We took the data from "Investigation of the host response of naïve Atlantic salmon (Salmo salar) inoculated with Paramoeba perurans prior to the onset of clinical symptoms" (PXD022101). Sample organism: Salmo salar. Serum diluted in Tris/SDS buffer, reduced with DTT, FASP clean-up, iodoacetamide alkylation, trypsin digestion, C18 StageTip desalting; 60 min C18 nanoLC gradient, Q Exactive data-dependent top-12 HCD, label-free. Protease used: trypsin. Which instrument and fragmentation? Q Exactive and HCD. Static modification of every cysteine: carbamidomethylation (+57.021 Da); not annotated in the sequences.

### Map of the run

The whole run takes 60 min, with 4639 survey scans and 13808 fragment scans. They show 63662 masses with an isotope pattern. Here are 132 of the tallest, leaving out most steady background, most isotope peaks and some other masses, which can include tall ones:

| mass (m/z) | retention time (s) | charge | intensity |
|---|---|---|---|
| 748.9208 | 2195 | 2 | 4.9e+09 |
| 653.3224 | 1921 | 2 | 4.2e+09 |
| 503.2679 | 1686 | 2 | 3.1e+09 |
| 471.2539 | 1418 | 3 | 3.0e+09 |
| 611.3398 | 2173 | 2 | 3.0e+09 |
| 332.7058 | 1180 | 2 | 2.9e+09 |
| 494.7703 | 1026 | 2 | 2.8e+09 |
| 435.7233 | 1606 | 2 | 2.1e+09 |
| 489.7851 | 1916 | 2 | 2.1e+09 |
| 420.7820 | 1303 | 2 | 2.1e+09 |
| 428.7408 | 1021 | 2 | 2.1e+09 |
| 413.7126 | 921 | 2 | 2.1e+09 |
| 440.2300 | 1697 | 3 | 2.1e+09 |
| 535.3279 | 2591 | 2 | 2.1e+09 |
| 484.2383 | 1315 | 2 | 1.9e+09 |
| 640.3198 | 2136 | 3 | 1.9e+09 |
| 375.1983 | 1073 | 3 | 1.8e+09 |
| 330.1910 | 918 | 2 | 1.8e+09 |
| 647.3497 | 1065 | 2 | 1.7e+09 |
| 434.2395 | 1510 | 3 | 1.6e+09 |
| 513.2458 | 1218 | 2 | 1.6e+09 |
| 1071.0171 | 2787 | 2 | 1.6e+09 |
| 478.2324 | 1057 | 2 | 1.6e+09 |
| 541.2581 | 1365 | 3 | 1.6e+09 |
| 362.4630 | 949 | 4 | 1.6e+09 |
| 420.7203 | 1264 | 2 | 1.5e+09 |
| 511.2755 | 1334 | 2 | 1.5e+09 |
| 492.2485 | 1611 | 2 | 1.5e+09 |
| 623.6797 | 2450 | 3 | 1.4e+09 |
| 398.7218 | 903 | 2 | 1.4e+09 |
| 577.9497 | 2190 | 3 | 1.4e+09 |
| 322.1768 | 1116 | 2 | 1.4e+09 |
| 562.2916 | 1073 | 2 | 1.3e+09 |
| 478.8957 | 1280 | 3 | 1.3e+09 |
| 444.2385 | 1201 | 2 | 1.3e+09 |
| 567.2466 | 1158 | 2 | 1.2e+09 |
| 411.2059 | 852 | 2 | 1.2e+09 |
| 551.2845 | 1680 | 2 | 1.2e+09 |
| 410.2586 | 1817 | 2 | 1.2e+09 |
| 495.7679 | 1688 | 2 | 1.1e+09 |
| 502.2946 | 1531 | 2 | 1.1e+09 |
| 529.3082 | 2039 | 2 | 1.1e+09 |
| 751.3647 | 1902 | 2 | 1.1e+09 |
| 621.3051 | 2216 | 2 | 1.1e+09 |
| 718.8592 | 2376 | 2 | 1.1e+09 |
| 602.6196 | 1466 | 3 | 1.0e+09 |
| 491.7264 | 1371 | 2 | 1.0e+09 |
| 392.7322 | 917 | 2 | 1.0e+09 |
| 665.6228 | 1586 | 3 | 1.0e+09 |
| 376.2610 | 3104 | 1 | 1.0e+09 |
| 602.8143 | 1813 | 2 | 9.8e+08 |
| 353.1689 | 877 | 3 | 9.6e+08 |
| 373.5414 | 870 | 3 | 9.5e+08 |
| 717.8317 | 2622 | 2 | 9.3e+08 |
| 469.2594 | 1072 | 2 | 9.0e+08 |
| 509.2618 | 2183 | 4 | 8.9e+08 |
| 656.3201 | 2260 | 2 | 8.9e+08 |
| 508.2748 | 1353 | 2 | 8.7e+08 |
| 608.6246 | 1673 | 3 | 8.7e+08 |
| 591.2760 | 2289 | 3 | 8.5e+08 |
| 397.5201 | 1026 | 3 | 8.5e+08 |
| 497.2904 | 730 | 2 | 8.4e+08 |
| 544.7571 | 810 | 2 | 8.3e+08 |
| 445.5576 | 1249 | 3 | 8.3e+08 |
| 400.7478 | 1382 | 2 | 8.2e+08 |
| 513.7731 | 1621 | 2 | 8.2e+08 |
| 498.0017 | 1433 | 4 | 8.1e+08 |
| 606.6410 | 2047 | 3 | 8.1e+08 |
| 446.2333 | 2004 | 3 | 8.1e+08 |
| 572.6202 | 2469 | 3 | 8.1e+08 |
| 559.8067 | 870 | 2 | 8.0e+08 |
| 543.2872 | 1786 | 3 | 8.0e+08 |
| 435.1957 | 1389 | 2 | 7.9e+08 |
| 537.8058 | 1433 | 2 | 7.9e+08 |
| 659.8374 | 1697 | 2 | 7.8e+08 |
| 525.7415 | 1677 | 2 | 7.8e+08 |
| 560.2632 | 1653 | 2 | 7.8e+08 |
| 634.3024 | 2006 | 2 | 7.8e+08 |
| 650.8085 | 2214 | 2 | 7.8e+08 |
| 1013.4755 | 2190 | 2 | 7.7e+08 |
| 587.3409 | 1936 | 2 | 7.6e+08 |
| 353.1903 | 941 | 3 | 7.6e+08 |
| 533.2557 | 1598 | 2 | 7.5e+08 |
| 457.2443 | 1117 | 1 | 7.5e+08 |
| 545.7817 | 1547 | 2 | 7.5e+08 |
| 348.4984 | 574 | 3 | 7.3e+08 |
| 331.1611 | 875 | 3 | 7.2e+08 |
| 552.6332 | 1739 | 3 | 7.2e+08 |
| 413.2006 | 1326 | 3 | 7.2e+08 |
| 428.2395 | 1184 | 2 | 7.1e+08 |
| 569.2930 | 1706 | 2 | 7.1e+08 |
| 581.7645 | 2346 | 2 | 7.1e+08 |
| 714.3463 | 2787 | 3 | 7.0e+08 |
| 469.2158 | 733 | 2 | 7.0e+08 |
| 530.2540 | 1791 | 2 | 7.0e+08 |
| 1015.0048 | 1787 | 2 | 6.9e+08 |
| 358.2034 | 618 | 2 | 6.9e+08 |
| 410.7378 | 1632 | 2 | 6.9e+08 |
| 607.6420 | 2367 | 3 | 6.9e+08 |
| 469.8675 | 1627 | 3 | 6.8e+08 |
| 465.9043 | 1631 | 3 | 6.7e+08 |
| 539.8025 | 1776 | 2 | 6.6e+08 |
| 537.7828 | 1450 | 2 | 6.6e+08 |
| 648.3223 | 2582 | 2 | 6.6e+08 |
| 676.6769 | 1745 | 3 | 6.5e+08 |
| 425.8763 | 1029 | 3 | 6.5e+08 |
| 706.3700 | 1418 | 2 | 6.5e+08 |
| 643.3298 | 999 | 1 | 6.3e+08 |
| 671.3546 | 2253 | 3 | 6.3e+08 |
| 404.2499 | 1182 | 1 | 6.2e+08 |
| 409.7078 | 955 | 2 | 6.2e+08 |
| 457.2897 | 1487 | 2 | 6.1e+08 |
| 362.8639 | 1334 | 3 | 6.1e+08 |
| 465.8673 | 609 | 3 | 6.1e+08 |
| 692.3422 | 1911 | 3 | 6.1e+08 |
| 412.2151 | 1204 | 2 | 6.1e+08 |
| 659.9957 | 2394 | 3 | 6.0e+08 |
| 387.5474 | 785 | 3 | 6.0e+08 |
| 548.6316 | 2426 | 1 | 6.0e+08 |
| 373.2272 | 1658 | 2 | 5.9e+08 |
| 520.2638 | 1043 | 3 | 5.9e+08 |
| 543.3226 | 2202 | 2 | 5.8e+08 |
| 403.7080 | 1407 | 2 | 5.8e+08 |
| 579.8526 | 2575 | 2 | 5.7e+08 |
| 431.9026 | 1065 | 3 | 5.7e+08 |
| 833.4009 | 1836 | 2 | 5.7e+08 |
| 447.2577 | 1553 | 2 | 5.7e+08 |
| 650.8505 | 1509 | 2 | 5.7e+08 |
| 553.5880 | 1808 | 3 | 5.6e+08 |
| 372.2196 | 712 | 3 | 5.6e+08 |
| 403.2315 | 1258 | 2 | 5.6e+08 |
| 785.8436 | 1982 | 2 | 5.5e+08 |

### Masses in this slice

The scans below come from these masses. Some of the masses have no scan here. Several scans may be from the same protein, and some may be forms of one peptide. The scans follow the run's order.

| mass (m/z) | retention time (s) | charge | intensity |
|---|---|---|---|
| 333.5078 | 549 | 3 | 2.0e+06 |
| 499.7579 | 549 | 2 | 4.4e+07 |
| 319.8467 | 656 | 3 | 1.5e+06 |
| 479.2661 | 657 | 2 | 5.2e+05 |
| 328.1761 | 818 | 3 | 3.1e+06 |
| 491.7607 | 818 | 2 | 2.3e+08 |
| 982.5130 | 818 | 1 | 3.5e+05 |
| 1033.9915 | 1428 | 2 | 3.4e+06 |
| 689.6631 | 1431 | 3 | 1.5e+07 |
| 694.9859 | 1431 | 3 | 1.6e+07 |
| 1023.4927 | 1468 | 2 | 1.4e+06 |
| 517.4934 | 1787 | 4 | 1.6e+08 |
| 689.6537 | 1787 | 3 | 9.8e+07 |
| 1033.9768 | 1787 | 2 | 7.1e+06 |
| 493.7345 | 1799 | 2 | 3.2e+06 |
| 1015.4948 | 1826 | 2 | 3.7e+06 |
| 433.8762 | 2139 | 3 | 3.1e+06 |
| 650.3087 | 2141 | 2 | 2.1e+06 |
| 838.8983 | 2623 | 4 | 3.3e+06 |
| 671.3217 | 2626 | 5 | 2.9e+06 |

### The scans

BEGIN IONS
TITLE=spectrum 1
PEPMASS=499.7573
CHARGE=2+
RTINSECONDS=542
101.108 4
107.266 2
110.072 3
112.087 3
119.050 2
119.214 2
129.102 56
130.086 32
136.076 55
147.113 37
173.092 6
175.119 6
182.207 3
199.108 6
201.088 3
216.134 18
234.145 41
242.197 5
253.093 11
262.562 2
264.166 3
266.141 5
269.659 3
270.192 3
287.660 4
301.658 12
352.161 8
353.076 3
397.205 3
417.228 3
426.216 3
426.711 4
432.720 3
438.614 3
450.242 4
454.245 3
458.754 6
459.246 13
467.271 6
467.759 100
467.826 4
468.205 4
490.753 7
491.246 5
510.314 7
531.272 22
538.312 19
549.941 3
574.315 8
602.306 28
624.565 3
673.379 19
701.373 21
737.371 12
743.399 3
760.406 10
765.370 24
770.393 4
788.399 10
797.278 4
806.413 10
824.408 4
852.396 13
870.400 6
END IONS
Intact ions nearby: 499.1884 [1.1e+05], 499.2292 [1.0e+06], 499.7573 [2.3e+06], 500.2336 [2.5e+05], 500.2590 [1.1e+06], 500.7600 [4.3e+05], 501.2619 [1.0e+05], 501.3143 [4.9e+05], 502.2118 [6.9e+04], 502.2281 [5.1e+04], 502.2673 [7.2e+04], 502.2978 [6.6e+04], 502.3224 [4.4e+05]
Putative peptide: RLM[Oxidation]NAYSK - high, 99%
Protein: Apolipoprotein A-II (LOC106605687, A0A1S3RYP1)
Fragment matches: 467.759 [parent-CH4SO 2+]; 129.102 [y1-H2O]; 136.076 [Imm-Y]; 234.145 [y2]; 147.113 [y1]; 130.086 [y1-NH3]; 602.306 [b5]; 765.370 [b6]; 531.272 [b4]; 701.373 [b6-CH4SO]; 538.312 [b5-CH4SO]; 216.134 [y2-H2O]; 852.396 [b7]; 737.371 [a6]; 301.658 [b5 2+]; 788.399 [b7-CH4SO]; 574.315 [a5]; 490.753 [parent-H2O 2+]; 467.271 [b4-CH4SO]; 242.197 [a2]; 266.141 [b4 2+]; 491.246 [parent-NH3 2+]; 824.408 [y7-H2O]; 426.711 [b7 2+]; 101.108 [Imm-K]; 397.205 [y3]; 417.228 [b3]; 270.192 [b2]; 112.087 [Imm-R-NH3]

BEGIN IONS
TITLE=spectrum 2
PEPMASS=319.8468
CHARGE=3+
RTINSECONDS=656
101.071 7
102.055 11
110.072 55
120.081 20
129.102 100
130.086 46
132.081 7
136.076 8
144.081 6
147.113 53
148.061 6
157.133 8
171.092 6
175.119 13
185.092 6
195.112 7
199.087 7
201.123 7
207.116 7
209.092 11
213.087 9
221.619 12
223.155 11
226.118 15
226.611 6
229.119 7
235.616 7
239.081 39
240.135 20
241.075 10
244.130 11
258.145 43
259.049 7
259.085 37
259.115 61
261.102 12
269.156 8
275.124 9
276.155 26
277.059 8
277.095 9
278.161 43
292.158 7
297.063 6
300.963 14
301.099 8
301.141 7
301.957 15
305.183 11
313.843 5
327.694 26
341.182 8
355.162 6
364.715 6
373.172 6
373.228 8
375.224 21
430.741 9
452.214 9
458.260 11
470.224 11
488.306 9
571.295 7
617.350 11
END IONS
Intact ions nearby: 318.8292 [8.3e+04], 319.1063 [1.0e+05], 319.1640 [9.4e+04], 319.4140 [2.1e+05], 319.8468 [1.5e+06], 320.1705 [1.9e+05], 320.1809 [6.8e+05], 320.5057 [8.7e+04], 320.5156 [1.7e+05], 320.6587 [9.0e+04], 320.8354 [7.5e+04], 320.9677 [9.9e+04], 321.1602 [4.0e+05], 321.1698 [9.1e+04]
Putative peptide: PDKELVEK - high, 99%
Protein: Apolipoprotein A-II (LOC106605687, A0A1S3RYP1)
Fragment matches: 129.102 [y1-H2O]; 147.113 [y1]; 130.086 [y1-NH3]; 258.145 [y2-H2O]; 276.155 [y2]; 375.224 [y3]; 102.055 [Imm-E]; 617.350 [y5]; 470.224 [b4]; 452.214 [b4-H2O]; 430.741 [y7 2+]; 213.087 [b2]; 488.306 [y4]; 373.228 [y6 2+]; 341.182 [b3]; 235.616 [b4 2+]; 292.158 [b5 2+]; 171.092 [b3 2+]; 185.092 [a2]; 226.611 [b4-H2O 2+]; 373.172 [int DKE]; 355.162 [int DKE-H2O]; 364.715 [y6-NH3 2+]; 313.843 [parent-H2O 3+]

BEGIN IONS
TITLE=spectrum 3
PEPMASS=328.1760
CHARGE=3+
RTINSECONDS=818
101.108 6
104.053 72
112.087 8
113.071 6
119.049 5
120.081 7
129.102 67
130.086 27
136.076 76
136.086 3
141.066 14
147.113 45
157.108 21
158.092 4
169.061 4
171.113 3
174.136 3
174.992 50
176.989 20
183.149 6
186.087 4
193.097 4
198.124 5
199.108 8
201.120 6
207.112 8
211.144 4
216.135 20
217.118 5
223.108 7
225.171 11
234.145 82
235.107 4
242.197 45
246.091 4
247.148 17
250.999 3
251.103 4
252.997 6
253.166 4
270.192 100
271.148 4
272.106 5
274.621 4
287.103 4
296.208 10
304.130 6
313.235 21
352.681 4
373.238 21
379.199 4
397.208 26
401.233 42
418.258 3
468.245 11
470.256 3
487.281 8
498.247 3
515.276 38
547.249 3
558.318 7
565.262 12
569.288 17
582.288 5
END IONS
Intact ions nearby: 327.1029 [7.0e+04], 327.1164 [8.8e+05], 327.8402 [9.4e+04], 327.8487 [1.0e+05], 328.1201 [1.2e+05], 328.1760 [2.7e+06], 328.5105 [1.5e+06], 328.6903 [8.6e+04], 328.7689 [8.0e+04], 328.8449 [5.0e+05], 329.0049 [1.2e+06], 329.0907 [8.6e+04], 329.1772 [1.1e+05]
Compared with scan 1, the neutral mass is about 15.99 Da lighter. Shared peaks include that scan's b2, y1, y2 and y3. Moved by the same mass: that scan's b3 to 401.233, b4 to 515.276.
Putative peptide: RLMNAYSK - high, 99%
Protein: Apolipoprotein A-II (LOC106605687, A0A1S3RYP1)
Fragment matches: 270.192 [b2]; 234.145 [y2]; 136.076 [Imm-Y]; 104.053 [Imm-M]; 129.102 [y1-H2O]; 147.113 [y1]; 242.197 [a2]; 401.233 [b3]; 515.276 [b4]; 130.086 [y1-NH3]; 397.208 [y3]; 373.238 [a3]; 216.135 [y2-H2O]; 569.288 [b5-NH3]; 565.262 [y5-NH3]; 468.245 [y4]; 207.112 [int AY-CO]; 487.281 [a4]; 199.108 [y3 2+]; 112.087 [Imm-R-NH3]; 223.108 [int YS-CO]; 101.108 [Imm-K]; 201.120 [b3 2+]; 582.288 [y5]; 217.118 [y2-NH3]; 253.166 [b2-NH3]; 246.091 [int MN]; 235.107 [int AY]; 379.199 [y3-H2O]; 158.092 [int NA-CO]; 186.087 [int NA]; 251.103 [int YS]; 498.247 [b4-NH3]

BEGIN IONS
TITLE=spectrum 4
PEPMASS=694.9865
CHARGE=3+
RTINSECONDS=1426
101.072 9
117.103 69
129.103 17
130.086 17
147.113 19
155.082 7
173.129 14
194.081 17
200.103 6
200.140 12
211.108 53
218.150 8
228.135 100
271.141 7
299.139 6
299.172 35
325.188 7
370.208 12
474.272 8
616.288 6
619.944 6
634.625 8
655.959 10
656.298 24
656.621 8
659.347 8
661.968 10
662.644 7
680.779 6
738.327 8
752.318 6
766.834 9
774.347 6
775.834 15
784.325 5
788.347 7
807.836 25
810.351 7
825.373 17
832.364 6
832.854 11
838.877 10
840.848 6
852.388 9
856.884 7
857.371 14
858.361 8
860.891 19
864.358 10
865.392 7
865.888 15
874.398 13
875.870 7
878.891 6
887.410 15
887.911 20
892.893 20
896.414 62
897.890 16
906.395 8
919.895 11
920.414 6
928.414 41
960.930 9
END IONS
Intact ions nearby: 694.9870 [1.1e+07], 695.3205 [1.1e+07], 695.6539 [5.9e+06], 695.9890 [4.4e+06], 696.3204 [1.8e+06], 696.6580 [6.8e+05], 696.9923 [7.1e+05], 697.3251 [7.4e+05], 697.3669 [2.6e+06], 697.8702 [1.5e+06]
Putative peptide: VQAAVGPM[Oxidation]TESLGEGQGQAAK plus a calcium ion in place of two protons (+37.947 Da), site not determined - very low, 35%
Protein: Apolipoprotein A-II (LOC106605687, A0A1S3RYP1) (or a close relative), if the peptide is right
Fragment matches: 228.135 [b2]; 896.414 [y19-CH4SO 2+]; 211.108 [b2-NH3]; 928.414 [y19 2+]; 299.172 [b3]; 807.836 [y16 2+]; 892.893 [y18 2+]; 147.113 [y1]; 860.891 [y18-CH4SO 2+]; 825.373 [y17-CH4SO 2+]; 129.103 [y1-H2O]; 130.086 [y1-NH3]; 857.371 [y17 2+]; 200.140 [a2]; 370.208 [b4]; 919.895 [y19-NH3 2+]; 661.968 [y20 3+]; 101.072 [Imm-Q]; 474.272 [y5]; 659.347 [y7]; 218.150 [y2]; 271.141 [int QAA]; 325.188 [int AVGP]

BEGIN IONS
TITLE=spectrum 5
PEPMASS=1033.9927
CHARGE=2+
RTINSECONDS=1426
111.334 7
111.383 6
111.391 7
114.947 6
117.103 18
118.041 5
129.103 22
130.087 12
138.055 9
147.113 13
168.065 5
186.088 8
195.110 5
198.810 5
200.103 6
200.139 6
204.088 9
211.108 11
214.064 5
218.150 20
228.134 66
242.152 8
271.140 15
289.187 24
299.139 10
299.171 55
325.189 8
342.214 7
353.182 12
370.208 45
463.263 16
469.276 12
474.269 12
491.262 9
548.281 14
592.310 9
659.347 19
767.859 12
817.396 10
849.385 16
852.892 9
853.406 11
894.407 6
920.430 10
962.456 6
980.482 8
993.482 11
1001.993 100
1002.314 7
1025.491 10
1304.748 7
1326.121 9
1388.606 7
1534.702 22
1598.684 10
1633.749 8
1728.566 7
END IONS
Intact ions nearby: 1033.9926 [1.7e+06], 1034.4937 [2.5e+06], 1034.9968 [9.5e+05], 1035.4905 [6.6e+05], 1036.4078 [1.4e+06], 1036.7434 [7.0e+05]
Putative peptide: VQAAVGPM[Oxidation]TESLGEGQGQAAK + a sodium ion in place of a proton (+21.982 Da) (site open) - fairly high, 85%
Protein: Apolipoprotein A-II (LOC106605687, A0A1S3RYP1) (or a close relative)
Fragment matches: 1001.993 [parent-CH4SO 2+]; 228.134 [b2]; 299.171 [b3]; 370.208 [b4]; 289.187 [y3]; 1534.702 [y16-CH4SO]; 129.103 [y1-H2O]; 218.150 [y2]; 659.347 [y7]; 849.385 [y17 2+]; 271.140 [int QAA]; 147.113 [y1]; 474.269 [y5]; 469.276 [b5]; 130.087 [y1-NH3]; 353.182 [b4-NH3]; 211.108 [b2-NH3]; 1025.491 [parent-NH3 2+]; 817.396 [y17-CH4SO 2+]; 920.430 [y19 2+]; 242.152 [int AAV]; 186.088 [int GQ]; 980.482 [y10]; 325.189 [int AVGP]; 342.214 [a4]; 962.456 [y10-H2O]; 200.103 [int QA]; 200.139 [a2]

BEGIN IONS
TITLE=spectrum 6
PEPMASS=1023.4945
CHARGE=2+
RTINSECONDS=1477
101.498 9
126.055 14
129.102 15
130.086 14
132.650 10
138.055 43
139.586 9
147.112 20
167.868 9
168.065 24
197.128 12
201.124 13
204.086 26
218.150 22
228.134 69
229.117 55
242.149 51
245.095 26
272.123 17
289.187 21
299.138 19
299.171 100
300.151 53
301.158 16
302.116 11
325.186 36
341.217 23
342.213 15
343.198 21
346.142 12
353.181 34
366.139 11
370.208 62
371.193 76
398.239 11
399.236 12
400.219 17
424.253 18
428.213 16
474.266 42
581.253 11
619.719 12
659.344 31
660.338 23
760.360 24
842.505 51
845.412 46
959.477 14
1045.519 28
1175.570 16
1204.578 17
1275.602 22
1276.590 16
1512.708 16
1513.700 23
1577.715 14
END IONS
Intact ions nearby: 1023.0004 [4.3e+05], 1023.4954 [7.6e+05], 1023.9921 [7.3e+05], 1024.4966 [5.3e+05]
Putative peptide: VQ[Deamidated]AAVGPM[Oxidation]TESLGEGQGQAAK - very low, 15%; or VQAAVGPM[Oxidation]TESLGEGQGQAAK selected as M+1 - very low, 10%
Protein: Apolipoprotein A-II (LOC106605687, A0A1S3RYP1) (or a close relative), if the peptide is right
Fragment matches for the leading candidate: 299.171 [int AAVG]; 371.193 [b4]; 228.134 [int AVG]; 229.117 [b2]; 300.151 [b3]; 242.149 [int AAV]; 845.412 [y9]; 474.266 [y5]; 325.186 [int AVGP]; 353.181 [b4-H2O]; 659.344 [y7]; 1045.519 [y11]; 760.360 [y15 2+]; 218.150 [y2]; 1275.602 [y13]; 289.187 [y3]; 343.198 [a4]; 147.112 [y1]; 272.123 [int Q[Deamidated]AA]; 400.219 [y4-NH3]; 129.102 [y1-H2O]; 130.086 [y1-NH3]; 201.124 [a2]; 346.142 [int PM[Oxidation]T]; 399.236 [y4-H2O]; 302.116 [int GPM[Oxidation]]

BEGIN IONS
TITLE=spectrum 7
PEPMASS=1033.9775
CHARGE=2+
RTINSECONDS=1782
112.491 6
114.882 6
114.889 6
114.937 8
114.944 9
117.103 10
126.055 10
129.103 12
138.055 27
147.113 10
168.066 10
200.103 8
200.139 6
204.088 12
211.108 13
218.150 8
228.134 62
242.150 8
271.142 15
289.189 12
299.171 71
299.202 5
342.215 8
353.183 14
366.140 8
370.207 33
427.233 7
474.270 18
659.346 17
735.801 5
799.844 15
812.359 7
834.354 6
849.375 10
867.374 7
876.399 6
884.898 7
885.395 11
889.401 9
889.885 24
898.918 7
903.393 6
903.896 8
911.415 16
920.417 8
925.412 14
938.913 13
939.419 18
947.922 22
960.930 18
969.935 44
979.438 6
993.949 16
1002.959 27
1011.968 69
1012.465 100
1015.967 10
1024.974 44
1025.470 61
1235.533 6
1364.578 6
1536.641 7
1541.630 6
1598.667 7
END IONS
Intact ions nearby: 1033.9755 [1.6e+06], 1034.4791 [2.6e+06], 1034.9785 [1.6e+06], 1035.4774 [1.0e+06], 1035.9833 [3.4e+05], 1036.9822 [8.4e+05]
The same precursor as scan 5, but 6 min later. A modification may sit on another residue here, which would move the fragments between the two sites. Shared peaks include scan 5's b4, y1, y2, y3, y5, y7, y17 2+ and y19 2+.
Putative peptide: VQAAVGPMTESLGEGQGQAAK with a calcium ion in place of two protons (+37.947 Da) (unlocalised) - fairly high, 90%
Protein: Apolipoprotein A-II (LOC106605687, A0A1S3RYP1) (or a close relative)
Fragment matches: 299.171 [b3]; 228.134 [b2]; 1025.470 [parent-NH3 2+]; 1024.974 [parent-H2O 2+]; 370.207 [b4]; 474.270 [y5]; 659.346 [y7]; 911.415 [y19-H2O 2+]; 799.844 [y16 2+]; 271.142 [int QAA]; 353.183 [b4-NH3]; 211.108 [b2-NH3]; 289.189 [y3]; 129.103 [y1-H2O]; 885.395 [y18 2+ isotope]; 147.113 [y1]; 849.375 [y17 2+]; 920.417 [y19 2+]; 200.103 [int QA]; 242.150 [int AAV]; 218.150 [y2]; 342.215 [a4]; 1598.667 [y16]; 884.898 [y18 2+]; 200.139 [a2]

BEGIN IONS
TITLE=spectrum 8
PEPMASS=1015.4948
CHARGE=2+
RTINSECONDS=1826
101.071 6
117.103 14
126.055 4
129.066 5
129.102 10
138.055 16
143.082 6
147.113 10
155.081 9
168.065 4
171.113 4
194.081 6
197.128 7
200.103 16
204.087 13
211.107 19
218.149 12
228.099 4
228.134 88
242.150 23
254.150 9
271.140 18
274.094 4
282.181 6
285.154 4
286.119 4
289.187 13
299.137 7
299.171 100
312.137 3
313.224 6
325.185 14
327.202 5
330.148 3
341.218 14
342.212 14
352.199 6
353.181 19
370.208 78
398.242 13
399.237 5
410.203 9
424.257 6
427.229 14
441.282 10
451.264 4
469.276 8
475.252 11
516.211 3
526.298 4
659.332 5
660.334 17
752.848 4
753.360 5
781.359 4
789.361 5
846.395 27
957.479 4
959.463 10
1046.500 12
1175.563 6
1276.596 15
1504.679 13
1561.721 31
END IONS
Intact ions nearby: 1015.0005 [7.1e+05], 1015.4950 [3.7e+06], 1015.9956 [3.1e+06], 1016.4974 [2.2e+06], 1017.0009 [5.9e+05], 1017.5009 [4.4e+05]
Against scan 7, this peptide measures about 36.97 Da lighter. Recurring here: that scan's b2, b3, b4, y1, y2 and y3. Shifted by that mass, divided by the ion's charge: that scan's y16 to 1561.721, y16 2+ to 781.359.
Putative peptide: VQAAVGPMTESLGEGQGQ[Deamidated]AAK - fairly high, 95%
Protein: Apolipoprotein A-II (LOC106605687, A0A1S3RYP1) (or a close relative)
Fragment matches: 299.171 [b3]; 228.134 [b2]; 370.208 [b4]; 1561.721 [y16]; 846.395 [y9]; 242.150 [int AAV]; 353.181 [b4-NH3]; 211.107 [b2-NH3]; 271.140 [int QAA]; 660.334 [y7]; 200.103 [int QA]; 1276.596 [y13]; 325.185 [int AVGP]; 342.212 [a4]; 289.187 [y3]; 1504.679 [y15]; 1046.500 [y11]; 218.149 [y2]; 475.252 [y5]; 147.113 [y1]; 441.282 [a5]; 129.102 [y1-H2O]; 155.081 [int GP]; 254.150 [int VGP]; 469.276 [b5]; 352.199 [b4-H2O]; 1175.563 [y12]; 143.082 [int AA]; 101.071 [Imm-Q]; 171.113 [int AV]; 752.848 [y15 2+]; 781.359 [y16 2+]; 526.298 [b6]; 451.264 [b5-H2O]; 330.148 [int PMT]; 312.137 [int PMT-H2O]

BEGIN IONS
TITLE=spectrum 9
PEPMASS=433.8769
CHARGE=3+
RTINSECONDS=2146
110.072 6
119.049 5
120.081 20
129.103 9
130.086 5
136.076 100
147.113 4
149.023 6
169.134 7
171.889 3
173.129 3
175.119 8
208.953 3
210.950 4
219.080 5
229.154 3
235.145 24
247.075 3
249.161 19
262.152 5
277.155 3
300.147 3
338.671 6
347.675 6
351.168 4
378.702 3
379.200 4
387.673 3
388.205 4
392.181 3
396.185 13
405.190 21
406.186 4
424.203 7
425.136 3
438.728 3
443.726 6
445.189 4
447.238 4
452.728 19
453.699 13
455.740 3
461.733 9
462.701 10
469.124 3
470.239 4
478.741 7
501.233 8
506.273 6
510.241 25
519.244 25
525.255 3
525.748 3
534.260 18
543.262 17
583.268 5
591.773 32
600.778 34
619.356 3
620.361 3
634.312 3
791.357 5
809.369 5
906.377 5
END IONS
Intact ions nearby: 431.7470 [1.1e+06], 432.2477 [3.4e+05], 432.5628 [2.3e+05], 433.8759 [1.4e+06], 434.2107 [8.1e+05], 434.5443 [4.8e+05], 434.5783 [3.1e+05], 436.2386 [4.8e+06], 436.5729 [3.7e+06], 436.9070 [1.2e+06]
Putative peptide: VYLDKVLPAED, carrying a calcium ion in place of two protons (+37.947 Da) at an undetermined site - fairly high, 90%
Protein: a variant or close relative of Apolipoprotein A-II (LOC106605687, A0A1S3RYP1)
Fragment matches: 136.076 [Imm-Y]; 600.778 [y10 2+]; 591.773 [y10-H2O 2+]; 519.244 [y9 2+]; 510.241 [y9-H2O 2+]; 235.145 [a2]; 405.190 [y7 2+]; 249.161 [int YL-CO]; 453.699 [y8-H2O 2+]; 396.185 [y7-H2O 2+]; 462.701 [y8 2+]; 809.369 [y7]; 906.377 [y8-H2O]; 791.357 [y7-H2O]; 469.124 [y4]; 392.181 [int YLD]; 277.155 [int YL]

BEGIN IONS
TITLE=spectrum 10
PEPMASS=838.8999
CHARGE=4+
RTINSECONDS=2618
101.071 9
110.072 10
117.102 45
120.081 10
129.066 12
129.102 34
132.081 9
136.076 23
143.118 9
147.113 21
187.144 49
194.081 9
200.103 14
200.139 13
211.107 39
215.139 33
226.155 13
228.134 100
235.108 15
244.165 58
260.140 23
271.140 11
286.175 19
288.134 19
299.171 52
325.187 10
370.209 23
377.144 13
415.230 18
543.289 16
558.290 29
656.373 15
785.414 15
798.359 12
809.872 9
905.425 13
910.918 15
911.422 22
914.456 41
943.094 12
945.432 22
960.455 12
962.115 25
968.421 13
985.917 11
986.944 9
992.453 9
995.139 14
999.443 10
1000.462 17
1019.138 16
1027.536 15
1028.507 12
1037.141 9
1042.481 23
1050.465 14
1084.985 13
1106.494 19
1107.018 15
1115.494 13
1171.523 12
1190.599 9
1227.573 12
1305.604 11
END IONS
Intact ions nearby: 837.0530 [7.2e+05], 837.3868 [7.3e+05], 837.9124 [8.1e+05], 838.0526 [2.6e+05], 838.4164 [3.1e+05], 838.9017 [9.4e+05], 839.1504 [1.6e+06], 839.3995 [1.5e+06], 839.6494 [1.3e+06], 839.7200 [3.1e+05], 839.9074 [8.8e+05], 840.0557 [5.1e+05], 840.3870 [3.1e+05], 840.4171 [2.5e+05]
Putative peptide: not identified

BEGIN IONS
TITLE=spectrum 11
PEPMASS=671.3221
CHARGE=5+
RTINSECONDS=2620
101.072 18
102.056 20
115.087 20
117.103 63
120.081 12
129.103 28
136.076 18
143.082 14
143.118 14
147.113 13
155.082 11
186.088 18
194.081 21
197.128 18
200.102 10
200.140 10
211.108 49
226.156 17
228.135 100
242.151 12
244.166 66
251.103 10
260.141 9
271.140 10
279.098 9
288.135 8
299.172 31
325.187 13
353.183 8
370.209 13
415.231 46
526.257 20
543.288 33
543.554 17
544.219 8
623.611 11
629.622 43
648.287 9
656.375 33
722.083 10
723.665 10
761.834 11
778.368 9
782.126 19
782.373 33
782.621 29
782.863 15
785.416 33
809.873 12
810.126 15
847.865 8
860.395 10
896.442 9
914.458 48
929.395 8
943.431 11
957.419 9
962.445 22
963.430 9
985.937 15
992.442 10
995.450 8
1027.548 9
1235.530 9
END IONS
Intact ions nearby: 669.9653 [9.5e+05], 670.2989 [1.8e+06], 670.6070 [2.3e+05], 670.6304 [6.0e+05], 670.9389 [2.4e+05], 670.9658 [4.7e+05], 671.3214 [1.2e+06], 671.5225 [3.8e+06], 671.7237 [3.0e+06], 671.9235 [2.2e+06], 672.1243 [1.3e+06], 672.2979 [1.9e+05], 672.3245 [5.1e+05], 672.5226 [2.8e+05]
Putative peptide: VQAAVGPMTESLGQGQGQAAKDYIEELQGNPK, carrying a calcium ion in place of two protons (+37.947 Da) at an undetermined site - low, 40%
Protein: Apolipoprotein A-II (LOC106605687, A0A1S3RYP1), if the peptide is right
Fragment matches: 228.135 [b2]; 244.166 [y2]; 211.108 [b2-NH3]; 914.458 [y8]; 415.231 [y4]; 543.288 [y5]; 656.375 [y6]; 785.416 [y7]; 299.172 [b3]; 129.103 [y1-H2O]; 115.087 [int AA-CO]; 102.056 [Imm-E]; 186.088 [int GQ]; 136.076 [Imm-Y]; 101.072 [Imm-Q]; 226.156 [y2-H2O]; 143.082 [int AA]; 370.209 [b4]; 147.113 [y1]; 325.187 [int AVGP]; 242.151 [int LQ]; 155.082 [int GP]; 723.665 [y20 3+]; 200.140 [a2]; 271.140 [int QAA]; 200.102 [int QA]; 896.442 [y8-H2O]; 1027.548 [y9]; 353.183 [b4-NH3]

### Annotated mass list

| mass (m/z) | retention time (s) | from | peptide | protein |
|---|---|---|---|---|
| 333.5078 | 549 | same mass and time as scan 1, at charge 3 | RLM[Oxidation]NAYSK | Apolipoprotein A-II (A0A1S3RYP1) |
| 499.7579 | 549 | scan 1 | RLM[Oxidation]NAYSK | Apolipoprotein A-II (A0A1S3RYP1) |
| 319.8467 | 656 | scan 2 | PDKELVEK | Apolipoprotein A-II (A0A1S3RYP1) |
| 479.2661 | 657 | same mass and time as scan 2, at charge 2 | PDKELVEK | Apolipoprotein A-II (A0A1S3RYP1) |
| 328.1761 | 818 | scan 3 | RLMNAYSK | Apolipoprotein A-II (A0A1S3RYP1) |
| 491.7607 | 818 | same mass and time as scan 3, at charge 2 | RLMNAYSK | Apolipoprotein A-II (A0A1S3RYP1) |
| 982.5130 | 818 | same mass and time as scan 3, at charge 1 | RLMNAYSK | Apolipoprotein A-II (A0A1S3RYP1) |
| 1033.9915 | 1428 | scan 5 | VQAAVGPM[Oxidation]TESLGEGQGQAAK plus a sodium ion in place of a proton (+21.982 Da), site not determined | Apolipoprotein A-II (A0A1S3RYP1) (or a close relative) |
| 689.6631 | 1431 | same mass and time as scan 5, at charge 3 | VQAAVGPM[Oxidation]TESLGEGQGQAAK, carrying a sodium ion in place of a proton (+21.982 Da) at an undetermined site | Apolipoprotein A-II (A0A1S3RYP1) (or a close relative) |
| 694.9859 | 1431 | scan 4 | VQAAVGPM[Oxidation]TESLGEGQGQAAK with a calcium ion in place of two protons (+37.947 Da); the site is not settled (only a guess) | Apolipoprotein A-II (A0A1S3RYP1) (or a close relative), if the peptide is right |
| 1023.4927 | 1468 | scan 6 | VQ[Deamidated]AAVGPM[Oxidation]TESLGEGQGQAAK (only a guess) | Apolipoprotein A-II (A0A1S3RYP1) (or a close relative), if the peptide is right |
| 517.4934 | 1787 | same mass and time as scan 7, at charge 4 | VQAAVGPMTESLGEGQGQAAK and a calcium ion in place of two protons (+37.947 Da), position not fixed by the fragments | Apolipoprotein A-II (A0A1S3RYP1) (or a close relative) |
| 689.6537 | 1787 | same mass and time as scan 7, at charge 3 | VQAAVGPMTESLGEGQGQAAK + a calcium ion in place of two protons (+37.947 Da) (site open) | Apolipoprotein A-II (A0A1S3RYP1) (or a close relative) |
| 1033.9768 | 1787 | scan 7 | VQAAVGPMTESLGEGQGQAAK with a calcium ion in place of two protons (+37.947 Da) (unlocalised) | Apolipoprotein A-II (A0A1S3RYP1) (or a close relative) |
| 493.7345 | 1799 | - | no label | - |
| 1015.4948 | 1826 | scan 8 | VQAAVGPMTESLGEGQGQ[Deamidated]AAK | Apolipoprotein A-II (A0A1S3RYP1) (or a close relative) |
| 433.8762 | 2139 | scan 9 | VYLDKVLPAED with a calcium ion in place of two protons (+37.947 Da); the site is not settled | a variant or close relative of Apolipoprotein A-II (A0A1S3RYP1) |
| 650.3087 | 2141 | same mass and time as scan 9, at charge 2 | VYLDKVLPAED with a calcium ion in place of two protons (+37.947 Da) (unlocalised) | a variant or close relative of Apolipoprotein A-II (A0A1S3RYP1) |
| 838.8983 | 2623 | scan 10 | no label | - |
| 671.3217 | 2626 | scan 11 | VQAAVGPMTESLGQGQGQAAKDYIEELQGNPK + a calcium ion in place of two protons (+37.947 Da) (site open) (only a guess) | Apolipoprotein A-II (A0A1S3RYP1), if the peptide is right |

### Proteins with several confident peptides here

- Scans 1, 2, 3, 5, 7, 8 and 9: 4 peptides of Apolipoprotein A-II (LOC106605687, A0A1S3RYP1) or of its close relatives. Scans 4, 6 and 11 may belong here too.